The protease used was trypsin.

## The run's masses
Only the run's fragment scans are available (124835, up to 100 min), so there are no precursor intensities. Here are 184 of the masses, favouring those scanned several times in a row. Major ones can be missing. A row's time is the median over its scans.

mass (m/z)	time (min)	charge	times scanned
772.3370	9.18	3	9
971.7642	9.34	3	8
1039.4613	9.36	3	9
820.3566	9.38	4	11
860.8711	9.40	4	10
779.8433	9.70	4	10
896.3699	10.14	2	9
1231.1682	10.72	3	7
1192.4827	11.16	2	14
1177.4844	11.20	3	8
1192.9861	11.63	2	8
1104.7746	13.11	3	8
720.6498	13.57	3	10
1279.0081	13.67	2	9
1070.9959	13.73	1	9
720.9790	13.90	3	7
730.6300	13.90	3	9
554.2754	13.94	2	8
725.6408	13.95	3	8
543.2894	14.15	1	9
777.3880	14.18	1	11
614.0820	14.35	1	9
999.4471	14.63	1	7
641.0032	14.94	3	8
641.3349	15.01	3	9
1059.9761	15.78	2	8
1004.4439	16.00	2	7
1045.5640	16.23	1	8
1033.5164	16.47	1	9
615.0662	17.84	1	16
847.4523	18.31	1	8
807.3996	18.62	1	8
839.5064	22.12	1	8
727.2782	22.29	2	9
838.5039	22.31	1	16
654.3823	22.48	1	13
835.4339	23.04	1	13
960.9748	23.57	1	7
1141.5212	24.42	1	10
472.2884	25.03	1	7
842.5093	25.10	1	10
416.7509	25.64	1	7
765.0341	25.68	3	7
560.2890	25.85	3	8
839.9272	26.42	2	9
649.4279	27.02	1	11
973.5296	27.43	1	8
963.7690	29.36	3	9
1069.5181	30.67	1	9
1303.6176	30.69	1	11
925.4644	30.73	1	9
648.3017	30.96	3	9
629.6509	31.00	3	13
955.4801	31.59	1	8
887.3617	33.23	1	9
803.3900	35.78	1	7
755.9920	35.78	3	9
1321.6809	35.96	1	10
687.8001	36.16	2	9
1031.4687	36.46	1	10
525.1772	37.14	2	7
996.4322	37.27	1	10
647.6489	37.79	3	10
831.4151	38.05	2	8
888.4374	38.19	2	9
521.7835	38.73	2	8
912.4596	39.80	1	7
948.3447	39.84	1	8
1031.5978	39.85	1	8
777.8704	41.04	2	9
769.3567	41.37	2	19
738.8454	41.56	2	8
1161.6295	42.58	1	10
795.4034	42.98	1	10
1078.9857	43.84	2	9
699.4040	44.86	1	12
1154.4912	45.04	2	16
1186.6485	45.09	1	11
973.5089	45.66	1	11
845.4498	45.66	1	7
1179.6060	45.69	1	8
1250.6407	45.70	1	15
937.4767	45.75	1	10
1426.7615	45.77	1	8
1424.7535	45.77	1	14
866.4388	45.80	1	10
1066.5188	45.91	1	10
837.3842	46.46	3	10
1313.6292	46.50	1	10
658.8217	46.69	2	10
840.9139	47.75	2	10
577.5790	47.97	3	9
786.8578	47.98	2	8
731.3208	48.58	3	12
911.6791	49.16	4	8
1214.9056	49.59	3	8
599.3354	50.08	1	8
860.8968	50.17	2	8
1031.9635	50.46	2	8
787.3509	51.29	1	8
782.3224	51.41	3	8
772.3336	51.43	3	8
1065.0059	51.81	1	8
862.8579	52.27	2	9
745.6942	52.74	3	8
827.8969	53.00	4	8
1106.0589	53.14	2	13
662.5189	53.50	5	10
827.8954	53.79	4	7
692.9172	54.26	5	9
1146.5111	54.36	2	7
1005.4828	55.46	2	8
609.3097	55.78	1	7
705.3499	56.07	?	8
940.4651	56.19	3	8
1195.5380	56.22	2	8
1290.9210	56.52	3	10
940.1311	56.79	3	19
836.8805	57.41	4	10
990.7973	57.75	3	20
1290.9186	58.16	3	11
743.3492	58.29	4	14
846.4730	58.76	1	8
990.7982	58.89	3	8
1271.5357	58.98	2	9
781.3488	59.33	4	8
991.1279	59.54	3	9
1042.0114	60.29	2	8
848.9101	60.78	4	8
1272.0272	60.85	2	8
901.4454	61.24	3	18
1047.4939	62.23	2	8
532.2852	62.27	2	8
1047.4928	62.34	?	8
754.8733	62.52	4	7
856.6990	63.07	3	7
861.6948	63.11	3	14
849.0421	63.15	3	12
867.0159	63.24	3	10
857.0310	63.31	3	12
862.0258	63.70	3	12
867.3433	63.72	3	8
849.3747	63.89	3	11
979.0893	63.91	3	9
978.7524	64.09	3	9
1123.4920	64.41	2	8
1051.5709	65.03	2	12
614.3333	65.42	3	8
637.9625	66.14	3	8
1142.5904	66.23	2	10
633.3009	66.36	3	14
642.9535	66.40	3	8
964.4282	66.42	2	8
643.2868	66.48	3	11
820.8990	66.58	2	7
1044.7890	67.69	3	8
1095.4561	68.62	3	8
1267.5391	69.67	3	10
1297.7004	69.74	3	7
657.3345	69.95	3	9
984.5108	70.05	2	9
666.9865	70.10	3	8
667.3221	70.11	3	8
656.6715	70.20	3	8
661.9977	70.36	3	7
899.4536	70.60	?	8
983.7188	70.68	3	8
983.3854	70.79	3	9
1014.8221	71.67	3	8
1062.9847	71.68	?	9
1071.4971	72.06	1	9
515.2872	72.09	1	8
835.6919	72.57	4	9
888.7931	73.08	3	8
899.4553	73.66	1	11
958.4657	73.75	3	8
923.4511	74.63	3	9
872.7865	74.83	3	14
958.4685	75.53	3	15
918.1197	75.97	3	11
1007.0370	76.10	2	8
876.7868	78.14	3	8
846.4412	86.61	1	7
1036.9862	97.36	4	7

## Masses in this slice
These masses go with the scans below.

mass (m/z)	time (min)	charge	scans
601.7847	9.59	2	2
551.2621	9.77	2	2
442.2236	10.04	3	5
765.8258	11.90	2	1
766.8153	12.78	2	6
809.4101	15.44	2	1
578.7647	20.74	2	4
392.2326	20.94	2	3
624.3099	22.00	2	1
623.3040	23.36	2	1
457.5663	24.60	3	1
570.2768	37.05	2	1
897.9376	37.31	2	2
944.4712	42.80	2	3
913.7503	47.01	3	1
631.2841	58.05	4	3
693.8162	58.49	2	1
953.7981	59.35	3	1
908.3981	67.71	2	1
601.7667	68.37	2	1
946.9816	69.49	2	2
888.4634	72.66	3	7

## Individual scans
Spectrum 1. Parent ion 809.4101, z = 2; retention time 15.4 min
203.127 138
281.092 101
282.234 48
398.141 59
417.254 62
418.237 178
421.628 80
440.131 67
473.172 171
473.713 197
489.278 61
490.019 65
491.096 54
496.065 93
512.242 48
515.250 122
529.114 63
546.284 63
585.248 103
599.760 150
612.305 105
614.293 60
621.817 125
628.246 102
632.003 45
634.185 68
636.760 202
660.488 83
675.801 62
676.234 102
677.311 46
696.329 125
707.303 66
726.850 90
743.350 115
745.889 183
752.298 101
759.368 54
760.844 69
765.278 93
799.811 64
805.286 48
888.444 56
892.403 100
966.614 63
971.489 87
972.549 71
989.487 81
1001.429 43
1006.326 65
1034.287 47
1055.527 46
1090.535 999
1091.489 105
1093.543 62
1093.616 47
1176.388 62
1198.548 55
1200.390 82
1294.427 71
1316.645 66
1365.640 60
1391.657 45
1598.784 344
Peak assignments: {"y_4": 418.237, "y_5": 546.284, "y_8": 888.444, "y_9": 989.487, "y_10": 1090.535, "y_9-H2O": 971.489, "y_13-NH3": 1316.645, "b_7-NH3": 612.305}
First choice: QVGSGVTTDQVQAEAK [75%]

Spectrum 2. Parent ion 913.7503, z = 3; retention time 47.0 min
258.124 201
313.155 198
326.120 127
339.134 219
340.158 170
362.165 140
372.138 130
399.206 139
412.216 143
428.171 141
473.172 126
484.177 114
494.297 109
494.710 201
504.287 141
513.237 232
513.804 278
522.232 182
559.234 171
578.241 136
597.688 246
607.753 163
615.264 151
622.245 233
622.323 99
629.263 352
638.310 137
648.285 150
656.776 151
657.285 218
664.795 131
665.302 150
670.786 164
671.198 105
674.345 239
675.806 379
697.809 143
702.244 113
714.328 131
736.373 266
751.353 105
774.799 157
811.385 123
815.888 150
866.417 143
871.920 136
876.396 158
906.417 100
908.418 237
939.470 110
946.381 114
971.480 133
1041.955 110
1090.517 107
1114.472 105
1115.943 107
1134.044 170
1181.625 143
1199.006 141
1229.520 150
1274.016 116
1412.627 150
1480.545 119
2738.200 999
Peak assignments: {"y_3": 399.206, "y_5": 629.263, "y_8^2+": 522.232, "y_10": 1229.520, "y_10^2+": 615.264, "y_11^2+": 664.795, "y_12^2+": 714.328, "y_20^2+": 1134.044, "b_4": 473.172, "b_10": 1114.472, "b_12^2+": 656.776, "y_9-NH3^2+": 578.241, "b_3-H2O": 326.120, "b_13-NH3^2+": 697.809, "y_11^2+ 13C": 665.302}
First choice: C(pyrocam)VTEGQGDRQPTVVGEEWVDDHSR [40%]

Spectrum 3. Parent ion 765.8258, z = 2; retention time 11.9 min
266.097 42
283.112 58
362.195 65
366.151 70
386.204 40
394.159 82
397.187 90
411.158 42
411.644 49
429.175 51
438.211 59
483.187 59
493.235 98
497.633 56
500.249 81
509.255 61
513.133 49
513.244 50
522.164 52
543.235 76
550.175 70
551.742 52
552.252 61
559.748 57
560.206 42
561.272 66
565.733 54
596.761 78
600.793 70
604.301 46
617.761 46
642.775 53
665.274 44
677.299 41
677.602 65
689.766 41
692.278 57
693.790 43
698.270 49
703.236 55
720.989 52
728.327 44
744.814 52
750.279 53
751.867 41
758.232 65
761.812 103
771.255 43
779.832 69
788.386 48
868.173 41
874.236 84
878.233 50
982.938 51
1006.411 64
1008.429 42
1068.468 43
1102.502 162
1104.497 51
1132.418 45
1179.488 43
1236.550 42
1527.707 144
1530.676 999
Peak assignments: {"y_9": 1102.502, "y_9^2+": 551.742, "b_4": 429.175, "y_9-NH3^2+": 543.235, "b_4-H2O": 411.158}
First choice: ENGQPQNC(cam)GGQWR [60%]

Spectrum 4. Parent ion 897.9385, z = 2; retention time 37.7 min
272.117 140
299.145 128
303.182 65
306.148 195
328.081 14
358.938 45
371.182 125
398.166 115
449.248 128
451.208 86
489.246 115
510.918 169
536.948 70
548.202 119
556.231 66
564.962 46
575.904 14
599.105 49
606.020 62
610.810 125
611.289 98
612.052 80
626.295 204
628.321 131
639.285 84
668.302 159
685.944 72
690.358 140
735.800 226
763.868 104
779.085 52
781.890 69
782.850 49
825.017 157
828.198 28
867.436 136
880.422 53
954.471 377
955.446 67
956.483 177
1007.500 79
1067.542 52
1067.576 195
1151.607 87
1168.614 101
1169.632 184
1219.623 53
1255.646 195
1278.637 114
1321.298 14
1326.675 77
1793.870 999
Peak assignments: {"y_2": 303.182, "y_4": 489.246, "y_5": 626.295, "y_9": 954.471, "y_10": 1067.576, "y_11": 1168.614, "y_12": 1255.646, "y_12^2+": 628.321, "y_13": 1326.675, "b_3": 398.166, "b_10": 955.446, "y_14-H2O^2+": 690.358, "b_9-H2O": 880.422}
First choice: AYYAASTLGGLTHADQR [99%]

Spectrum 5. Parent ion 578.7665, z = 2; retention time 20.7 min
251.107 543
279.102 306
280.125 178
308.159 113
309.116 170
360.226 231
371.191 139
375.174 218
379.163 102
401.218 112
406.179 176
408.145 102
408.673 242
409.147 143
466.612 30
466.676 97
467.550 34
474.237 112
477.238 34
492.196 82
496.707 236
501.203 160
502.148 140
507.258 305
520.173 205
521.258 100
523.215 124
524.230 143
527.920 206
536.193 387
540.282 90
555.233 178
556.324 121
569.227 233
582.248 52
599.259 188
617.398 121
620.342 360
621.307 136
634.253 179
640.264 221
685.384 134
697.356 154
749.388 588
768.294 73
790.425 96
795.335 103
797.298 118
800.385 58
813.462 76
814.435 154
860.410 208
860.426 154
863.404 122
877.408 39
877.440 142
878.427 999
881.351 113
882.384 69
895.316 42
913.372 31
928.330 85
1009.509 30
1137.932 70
Peak assignments: {"y_3": 360.226, "y_4": 507.258, "y_5": 620.342, "y_6": 749.388, "y_7": 878.427, "y_8^2+": 521.258, "b_2": 279.102, "b_3": 408.145, "b_6": 797.298, "y_7-CH4SO": 814.435, "y_7-H2O": 860.426, "a_2": 251.107, "internal LM(ox)NV": 474.237}
First choice: DYQ(deam)ELM(ox)NVK [98%]

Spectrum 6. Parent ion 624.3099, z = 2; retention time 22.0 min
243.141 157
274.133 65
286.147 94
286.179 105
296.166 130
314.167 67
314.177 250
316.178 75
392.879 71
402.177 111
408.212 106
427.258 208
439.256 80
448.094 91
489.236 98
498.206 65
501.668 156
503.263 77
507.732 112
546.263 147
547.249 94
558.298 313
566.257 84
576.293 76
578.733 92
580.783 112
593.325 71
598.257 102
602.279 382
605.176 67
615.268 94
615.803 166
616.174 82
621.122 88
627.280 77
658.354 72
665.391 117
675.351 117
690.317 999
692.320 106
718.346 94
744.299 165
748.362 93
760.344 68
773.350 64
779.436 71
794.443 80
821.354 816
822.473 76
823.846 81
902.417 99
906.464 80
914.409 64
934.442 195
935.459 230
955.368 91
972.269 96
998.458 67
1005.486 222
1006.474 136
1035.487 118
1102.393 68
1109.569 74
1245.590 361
Peak assignments: {"y_4": 489.236, "y_5": 546.263, "y_7": 690.317, "y_8": 821.354, "y_9": 934.442, "y_10": 1005.486, "b_3": 314.167, "b_4": 427.258, "b_5": 558.298, "y_2-H2O": 286.147, "y_8-H2O^2+": 402.177, "b_3-H2O": 296.166, "a_3": 286.179, "prec-NH3^2+": 615.803}
First choice: LEALMSGGGQER [99%]

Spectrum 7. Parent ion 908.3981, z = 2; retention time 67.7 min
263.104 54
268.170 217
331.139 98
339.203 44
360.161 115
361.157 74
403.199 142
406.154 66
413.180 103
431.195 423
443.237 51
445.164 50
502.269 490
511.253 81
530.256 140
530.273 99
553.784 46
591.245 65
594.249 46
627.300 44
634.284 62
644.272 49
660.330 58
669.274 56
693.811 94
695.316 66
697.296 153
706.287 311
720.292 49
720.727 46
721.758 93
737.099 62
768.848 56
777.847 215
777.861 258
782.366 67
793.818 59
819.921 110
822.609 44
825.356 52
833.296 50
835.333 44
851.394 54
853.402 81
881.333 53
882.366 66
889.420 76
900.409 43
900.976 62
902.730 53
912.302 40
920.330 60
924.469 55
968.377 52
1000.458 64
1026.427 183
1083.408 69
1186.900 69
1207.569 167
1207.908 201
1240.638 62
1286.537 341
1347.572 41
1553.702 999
Peak assignments: {"y_7": 882.366, "y_9": 1026.427, "y_11": 1286.537, "y_14": 1553.702, "b_2": 263.104, "b_3": 360.161, "b_4": 431.195, "y_14-NH3^2+": 768.848, "b_4-H2O": 413.180, "a_4": 403.199, "internal SGW": 331.139, "internal PYSGWD": 706.287}
First choice: DFPAVPYSGWDFN(deam)DGK [55%]

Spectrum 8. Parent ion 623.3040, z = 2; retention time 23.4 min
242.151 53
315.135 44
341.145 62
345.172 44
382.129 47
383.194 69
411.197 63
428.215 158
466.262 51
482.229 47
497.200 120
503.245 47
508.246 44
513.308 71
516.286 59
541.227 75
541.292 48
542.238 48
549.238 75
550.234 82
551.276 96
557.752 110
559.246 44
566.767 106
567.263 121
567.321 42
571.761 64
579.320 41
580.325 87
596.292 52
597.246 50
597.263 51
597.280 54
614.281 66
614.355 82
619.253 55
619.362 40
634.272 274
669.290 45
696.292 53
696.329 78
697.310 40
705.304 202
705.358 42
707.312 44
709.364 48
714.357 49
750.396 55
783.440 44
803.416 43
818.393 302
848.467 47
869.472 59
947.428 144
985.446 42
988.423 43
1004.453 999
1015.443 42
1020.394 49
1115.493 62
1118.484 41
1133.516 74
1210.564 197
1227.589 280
Peak assignments: {"y_5": 503.245, "y_7": 705.304, "y_8": 818.393, "y_10": 1004.453, "y_11^2+": 566.767, "b_2": 242.151, "b_4": 428.215, "b_5": 541.292, "y_11-NH3": 1115.493, "y_11-H2O^2+": 557.752}
First choice: LQEGLDSSGDPK [85%]

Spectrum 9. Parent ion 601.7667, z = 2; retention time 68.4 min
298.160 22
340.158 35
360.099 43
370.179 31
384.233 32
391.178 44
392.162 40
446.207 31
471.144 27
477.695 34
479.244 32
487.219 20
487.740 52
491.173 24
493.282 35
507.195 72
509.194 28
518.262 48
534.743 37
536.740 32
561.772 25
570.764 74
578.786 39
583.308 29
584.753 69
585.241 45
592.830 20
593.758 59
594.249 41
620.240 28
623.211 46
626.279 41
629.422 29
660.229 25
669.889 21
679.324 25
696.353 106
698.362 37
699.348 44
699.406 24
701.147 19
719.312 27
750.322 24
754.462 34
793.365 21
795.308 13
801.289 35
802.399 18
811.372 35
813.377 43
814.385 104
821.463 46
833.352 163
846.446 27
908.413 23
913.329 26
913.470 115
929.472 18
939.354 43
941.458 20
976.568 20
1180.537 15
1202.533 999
Peak assignments: none
First choice: no reliable match

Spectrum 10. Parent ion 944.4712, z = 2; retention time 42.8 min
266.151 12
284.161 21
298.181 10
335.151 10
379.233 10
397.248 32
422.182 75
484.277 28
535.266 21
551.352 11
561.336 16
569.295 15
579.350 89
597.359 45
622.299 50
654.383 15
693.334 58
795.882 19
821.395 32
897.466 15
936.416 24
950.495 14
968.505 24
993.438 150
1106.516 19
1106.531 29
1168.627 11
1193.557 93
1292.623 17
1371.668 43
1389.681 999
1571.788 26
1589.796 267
Peak assignments: {"y_4": 335.151, "y_5": 422.182, "y_6": 535.266, "y_11": 1106.531}
First choice: RDGGIPADPNNVFLSTGAS [85%]

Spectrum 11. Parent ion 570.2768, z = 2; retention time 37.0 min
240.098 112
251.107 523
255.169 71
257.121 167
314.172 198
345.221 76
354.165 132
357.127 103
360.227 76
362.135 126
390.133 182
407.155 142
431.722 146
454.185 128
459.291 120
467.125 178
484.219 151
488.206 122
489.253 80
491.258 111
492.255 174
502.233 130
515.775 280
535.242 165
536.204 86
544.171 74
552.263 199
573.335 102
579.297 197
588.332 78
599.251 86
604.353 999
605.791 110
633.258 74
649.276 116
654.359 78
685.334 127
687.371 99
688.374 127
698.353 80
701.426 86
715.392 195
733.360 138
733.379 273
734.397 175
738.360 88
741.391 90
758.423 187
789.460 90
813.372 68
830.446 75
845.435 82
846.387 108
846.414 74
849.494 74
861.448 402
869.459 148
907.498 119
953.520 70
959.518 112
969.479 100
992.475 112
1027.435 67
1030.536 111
Peak assignments: {"y_3": 360.227, "y_4": 491.258, "y_5": 604.353, "y_6": 733.379, "y_7": 861.448, "b_3": 407.155, "b_4": 536.204, "b_5": 649.276, "y_6-H2O": 715.392, "b_3-NH3": 390.133, "a_2": 251.107, "internal QELM": 502.233}
First choice: DYQELMNVK [99%]

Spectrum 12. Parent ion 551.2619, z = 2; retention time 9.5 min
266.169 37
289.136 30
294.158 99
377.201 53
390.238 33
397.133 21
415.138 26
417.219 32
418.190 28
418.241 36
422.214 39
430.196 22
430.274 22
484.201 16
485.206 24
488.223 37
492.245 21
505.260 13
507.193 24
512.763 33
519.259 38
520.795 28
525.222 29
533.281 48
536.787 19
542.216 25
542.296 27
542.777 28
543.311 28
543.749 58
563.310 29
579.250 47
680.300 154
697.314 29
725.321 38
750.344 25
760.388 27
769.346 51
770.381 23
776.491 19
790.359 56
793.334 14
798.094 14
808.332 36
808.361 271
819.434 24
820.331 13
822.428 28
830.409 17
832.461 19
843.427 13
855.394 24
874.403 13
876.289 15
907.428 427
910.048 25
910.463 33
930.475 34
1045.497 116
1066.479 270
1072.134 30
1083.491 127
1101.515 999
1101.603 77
Peak assignments: {"y_3": 377.201, "y_5": 579.250, "y_6": 680.300, "y_7": 808.361, "y_8": 907.428, "b_3": 294.158, "b_4": 422.214, "b_7": 725.321, "y_2-NH3": 289.136, "y_7-H2O": 790.359, "prec": 1101.515}
First choice: GHVQTSDAMR [99%]

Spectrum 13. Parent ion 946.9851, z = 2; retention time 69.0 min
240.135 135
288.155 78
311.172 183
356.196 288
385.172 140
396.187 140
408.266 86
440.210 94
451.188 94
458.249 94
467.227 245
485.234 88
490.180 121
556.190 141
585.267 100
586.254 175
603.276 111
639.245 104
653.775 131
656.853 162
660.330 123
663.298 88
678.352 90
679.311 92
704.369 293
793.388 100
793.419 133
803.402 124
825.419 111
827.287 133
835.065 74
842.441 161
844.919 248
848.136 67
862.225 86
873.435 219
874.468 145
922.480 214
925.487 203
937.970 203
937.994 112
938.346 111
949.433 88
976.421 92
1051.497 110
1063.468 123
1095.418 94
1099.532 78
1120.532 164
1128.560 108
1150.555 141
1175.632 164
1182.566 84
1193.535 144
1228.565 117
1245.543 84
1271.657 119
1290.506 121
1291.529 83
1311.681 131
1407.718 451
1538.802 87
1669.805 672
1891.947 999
Peak assignments: none
First choice: no reliable match

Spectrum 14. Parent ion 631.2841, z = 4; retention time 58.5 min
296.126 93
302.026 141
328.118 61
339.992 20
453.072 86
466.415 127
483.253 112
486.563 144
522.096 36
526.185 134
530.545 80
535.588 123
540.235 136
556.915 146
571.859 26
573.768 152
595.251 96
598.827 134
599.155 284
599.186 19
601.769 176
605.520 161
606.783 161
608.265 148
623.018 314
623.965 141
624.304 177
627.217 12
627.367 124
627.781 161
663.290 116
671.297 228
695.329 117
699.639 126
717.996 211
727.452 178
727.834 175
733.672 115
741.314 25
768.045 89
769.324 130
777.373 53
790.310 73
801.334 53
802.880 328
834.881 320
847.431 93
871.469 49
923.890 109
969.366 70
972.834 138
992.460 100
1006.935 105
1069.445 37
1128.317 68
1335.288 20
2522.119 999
Peak assignments: {"y_10^2+": 671.297, "y_11^2+": 727.834, "y_12^2+": 777.373, "y_13^2+": 834.881, "y_13^3+": 556.915, "y_16^2+": 992.460, "b_9": 969.366, "y_13-CH4SO^2+": 802.880, "b_14-NH3^2+": 790.310}
First choice: NPDDPDTVDVIMHM(ox)LDRDHDR [50%] or NPDDPDTVDVIM(ox)HMLDRDHDR [40%]
The fragments leave the site open.

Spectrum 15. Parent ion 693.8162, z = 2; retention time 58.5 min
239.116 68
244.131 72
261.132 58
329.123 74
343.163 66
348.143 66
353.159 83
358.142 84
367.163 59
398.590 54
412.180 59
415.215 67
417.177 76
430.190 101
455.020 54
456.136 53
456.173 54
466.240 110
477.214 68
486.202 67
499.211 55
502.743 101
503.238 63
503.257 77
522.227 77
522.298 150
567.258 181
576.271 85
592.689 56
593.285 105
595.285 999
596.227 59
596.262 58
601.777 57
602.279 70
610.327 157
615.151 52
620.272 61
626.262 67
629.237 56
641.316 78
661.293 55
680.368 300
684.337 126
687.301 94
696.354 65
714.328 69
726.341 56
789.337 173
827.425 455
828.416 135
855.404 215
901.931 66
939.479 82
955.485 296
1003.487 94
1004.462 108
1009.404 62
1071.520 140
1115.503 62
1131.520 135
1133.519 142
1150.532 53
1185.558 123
Peak assignments: none
First choice: unknown

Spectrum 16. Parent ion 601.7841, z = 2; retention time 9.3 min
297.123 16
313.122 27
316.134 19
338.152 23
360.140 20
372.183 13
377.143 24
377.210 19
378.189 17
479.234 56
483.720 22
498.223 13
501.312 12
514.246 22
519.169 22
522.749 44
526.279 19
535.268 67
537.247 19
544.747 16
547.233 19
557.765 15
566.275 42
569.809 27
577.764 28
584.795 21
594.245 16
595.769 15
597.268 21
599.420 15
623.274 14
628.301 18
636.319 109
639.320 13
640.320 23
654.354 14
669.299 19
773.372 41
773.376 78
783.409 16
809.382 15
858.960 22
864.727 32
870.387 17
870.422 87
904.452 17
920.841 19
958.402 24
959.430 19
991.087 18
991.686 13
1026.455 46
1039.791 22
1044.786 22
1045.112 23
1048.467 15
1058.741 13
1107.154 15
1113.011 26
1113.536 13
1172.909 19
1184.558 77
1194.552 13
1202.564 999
Peak assignments: {"y_5": 535.268, "y_6": 636.319, "y_7": 773.372, "y_8": 870.422, "y_9^2+": 479.234, "y_10^2+": 522.749, "y_11^2+": 566.275, "y_7-H2O^2+": 378.189, "prec": 1202.564}
First choice: ASSSPHTASMAR [95%]

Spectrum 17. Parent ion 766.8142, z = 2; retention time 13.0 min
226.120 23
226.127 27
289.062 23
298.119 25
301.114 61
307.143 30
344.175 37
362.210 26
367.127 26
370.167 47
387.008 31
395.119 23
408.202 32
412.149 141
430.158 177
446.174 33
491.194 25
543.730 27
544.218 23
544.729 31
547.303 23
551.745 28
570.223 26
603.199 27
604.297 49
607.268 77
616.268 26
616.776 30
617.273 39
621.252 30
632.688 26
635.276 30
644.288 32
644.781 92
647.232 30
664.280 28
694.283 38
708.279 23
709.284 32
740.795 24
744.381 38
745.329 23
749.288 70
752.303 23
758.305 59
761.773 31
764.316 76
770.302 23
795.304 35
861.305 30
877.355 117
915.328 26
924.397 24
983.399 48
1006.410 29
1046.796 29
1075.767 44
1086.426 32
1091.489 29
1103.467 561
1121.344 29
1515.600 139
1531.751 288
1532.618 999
Peak assignments: {"y_6": 764.316, "y_8": 1006.410, "y_9": 1103.467, "y_10^2+": 616.268, "y_11^2+": 644.781, "b_4": 430.158, "y_2-NH3": 344.175, "y_9-NH3^2+": 543.730, "b_4-H2O": 412.149, "prec-NH3^2+": 758.305, "prec": 1532.618, "internal N(deam)GQ": 301.114}
First choice: EN(deam)GQPQNC(cam)GGQ(deam)WR [60%] or EN(deam)GQPQN(deam)C(cam)GGQWR [15%]
The fragments leave the site open.

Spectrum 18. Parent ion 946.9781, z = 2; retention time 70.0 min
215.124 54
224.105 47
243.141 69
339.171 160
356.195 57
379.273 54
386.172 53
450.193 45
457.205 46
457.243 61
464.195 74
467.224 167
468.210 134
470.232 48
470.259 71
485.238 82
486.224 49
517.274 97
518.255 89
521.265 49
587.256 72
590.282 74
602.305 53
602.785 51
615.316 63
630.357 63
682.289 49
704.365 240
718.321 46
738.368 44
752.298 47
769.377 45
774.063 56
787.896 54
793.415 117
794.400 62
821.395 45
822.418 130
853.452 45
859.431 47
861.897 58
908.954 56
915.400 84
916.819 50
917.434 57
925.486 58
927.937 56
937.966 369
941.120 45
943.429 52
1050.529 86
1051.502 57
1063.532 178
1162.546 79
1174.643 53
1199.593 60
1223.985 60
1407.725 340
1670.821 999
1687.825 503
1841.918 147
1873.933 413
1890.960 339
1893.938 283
Peak assignments: {"y_4": 517.274, "y_5": 630.357, "y_6": 793.415, "y_8": 1050.529, "y_11": 1407.725, "y_11^2+": 704.365, "b_3": 356.195, "b_4": 485.238, "y_9-H2O^2+": 590.282, "b_3-NH3": 339.171, "b_4-H2O": 467.224, "b_4-NH3": 468.210, "a_4": 457.243, "prec-NH3^2+": 937.966, "internal PLFEQ": 615.316}
First choice: QNLEPLFEQYINN(deam)LR as its M+1 isotope [65%]

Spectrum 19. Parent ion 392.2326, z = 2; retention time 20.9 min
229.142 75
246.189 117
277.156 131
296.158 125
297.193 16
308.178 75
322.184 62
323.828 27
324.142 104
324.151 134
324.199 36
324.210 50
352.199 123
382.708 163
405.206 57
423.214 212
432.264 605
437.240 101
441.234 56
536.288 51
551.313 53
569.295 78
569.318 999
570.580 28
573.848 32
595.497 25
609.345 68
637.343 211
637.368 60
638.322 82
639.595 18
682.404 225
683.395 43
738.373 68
Peak assignments: none
First choice: none found

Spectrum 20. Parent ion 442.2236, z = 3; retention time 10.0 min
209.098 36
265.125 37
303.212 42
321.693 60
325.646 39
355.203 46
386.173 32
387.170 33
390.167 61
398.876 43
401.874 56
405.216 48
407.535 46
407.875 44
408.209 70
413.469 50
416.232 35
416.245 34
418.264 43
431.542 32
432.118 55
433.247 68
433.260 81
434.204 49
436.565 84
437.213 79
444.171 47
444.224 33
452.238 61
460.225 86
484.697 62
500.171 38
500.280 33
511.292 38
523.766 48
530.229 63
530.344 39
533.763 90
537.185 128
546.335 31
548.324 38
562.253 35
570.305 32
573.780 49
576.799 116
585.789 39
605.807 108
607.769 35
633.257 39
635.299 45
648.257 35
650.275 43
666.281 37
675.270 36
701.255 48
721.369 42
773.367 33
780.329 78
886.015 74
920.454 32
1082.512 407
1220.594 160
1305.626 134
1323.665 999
Peak assignments: {"y_5": 405.216, "y_9^2+": 390.167, "b_3": 433.260, "b_4": 546.335, "b_8": 920.454, "y_6-H2O": 444.224, "y_8-NH3": 675.270, "b_3-NH3": 416.232}
First choice: YRLISDDGSGGGK [25%]

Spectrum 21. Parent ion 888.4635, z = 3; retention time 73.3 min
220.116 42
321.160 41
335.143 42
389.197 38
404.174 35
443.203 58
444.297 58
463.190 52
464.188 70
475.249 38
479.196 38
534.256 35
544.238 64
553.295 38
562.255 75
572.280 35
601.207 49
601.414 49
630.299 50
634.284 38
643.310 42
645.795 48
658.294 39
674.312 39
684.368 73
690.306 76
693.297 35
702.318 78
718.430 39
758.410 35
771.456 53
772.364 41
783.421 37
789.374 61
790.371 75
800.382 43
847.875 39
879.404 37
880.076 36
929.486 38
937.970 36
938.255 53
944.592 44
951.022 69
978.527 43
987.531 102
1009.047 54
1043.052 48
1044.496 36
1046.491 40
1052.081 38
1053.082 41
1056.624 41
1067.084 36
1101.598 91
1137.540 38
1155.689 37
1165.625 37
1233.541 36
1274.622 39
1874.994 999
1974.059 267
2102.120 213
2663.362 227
Peak assignments: {"y_5": 601.414, "y_18": 1874.994, "y_19": 1974.059, "y_19^2+": 987.531, "y_20": 2102.120, "y_22^2+": 1165.625, "b_4": 463.190, "b_5": 562.255, "b_6": 690.306, "b_7": 789.374, "y_11-H2O": 1155.689, "y_18-NH3^2+": 929.486, "y_19-H2O^2+": 978.527, "y_20-NH3^2+": 1043.052, "b_5-H2O": 544.238, "b_7-NH3": 772.364, "a_5": 534.256, "prec": 2663.362}
First choice: DAFEVQVPSMGESITEGTIANVLKK [90%]

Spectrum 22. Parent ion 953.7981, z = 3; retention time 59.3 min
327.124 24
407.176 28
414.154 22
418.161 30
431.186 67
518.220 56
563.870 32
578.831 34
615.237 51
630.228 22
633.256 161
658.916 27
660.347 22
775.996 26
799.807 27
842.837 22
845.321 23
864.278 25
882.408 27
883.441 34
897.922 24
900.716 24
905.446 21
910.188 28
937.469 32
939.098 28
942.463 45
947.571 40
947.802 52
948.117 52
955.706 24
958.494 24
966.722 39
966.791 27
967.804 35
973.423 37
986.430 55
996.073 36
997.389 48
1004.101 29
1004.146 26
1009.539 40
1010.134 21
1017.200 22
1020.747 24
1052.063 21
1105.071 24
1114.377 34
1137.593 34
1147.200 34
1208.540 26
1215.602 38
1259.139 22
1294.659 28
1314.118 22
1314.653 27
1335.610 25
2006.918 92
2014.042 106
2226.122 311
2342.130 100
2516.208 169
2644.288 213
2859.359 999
Peak assignments: {"y_9": 947.571, "y_18": 2014.042, "y_20": 2226.122, "b_4": 431.186, "b_5": 518.220, "b_8": 845.321, "b_3-NH3": 327.124, "b_4-NH3": 414.154, "b_6-H2O": 615.237}
First choice: SQQSSDPDPNC(cam)VDRPVEGYLAVAVVR as its M+1 isotope [50%] or SQQSSDPDPN(deam)C(cam)VDRPVEGYLAVAVVR [5%]
The extra dalton could be deamidation or an isotope peak.

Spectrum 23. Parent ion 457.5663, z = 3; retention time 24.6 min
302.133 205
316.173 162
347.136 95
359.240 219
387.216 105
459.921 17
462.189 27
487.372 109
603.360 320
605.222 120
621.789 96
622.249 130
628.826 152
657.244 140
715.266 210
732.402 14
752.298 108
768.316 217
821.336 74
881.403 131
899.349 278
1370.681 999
Peak assignments: {"y_3": 359.240, "y_5": 603.360, "y_6": 732.402, "y_10^2+": 621.789, "b_6": 768.316, "b_7": 899.349, "b_5-NH3": 622.249}
First choice: KN(deam)HEEEMLALR [90%]

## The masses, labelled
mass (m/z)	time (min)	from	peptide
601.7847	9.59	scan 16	ASSSPHTASMAR
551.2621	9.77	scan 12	GHVQTSDAMR
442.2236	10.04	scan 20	YRLISDDGSGGGK (only a guess)
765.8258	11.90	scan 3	ENGQPQNC(cam)GGQWR (uncertain)
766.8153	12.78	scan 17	EN(deam)GQPQNC(cam)GGQ(deam)WR (uncertain)
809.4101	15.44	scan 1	QVGSGVTTDQVQAEAK (uncertain)
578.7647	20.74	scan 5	DYQ(deam)ELM(ox)NVK
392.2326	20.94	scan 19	unassigned
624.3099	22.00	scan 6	LEALMSGGGQER
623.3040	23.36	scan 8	LQEGLDSSGDPK
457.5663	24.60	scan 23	KN(deam)HEEEMLALR
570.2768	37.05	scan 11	DYQELMNVK
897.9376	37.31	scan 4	AYYAASTLGGLTHADQR
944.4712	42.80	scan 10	RDGGIPADPNNVFLSTGAS
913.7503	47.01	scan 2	C(pyrocam)VTEGQGDRQPTVVGEEWVDDHSR (only a guess)
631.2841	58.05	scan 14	NPDDPDTVDVIMHM(ox)LDRDHDR (site uncertain)
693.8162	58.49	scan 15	unassigned
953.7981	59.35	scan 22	SQQSSDPDPNC(cam)VDRPVEGYLAVAVVR as its M+1 isotope (uncertain)
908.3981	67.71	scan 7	DFPAVPYSGWDFN(deam)DGK (uncertain)
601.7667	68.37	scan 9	unassigned
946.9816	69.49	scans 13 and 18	QNLEPLFEQYINN(deam)LR as its M+1 isotope (uncertain)
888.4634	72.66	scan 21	DAFEVQVPSMGESITEGTIANVLKK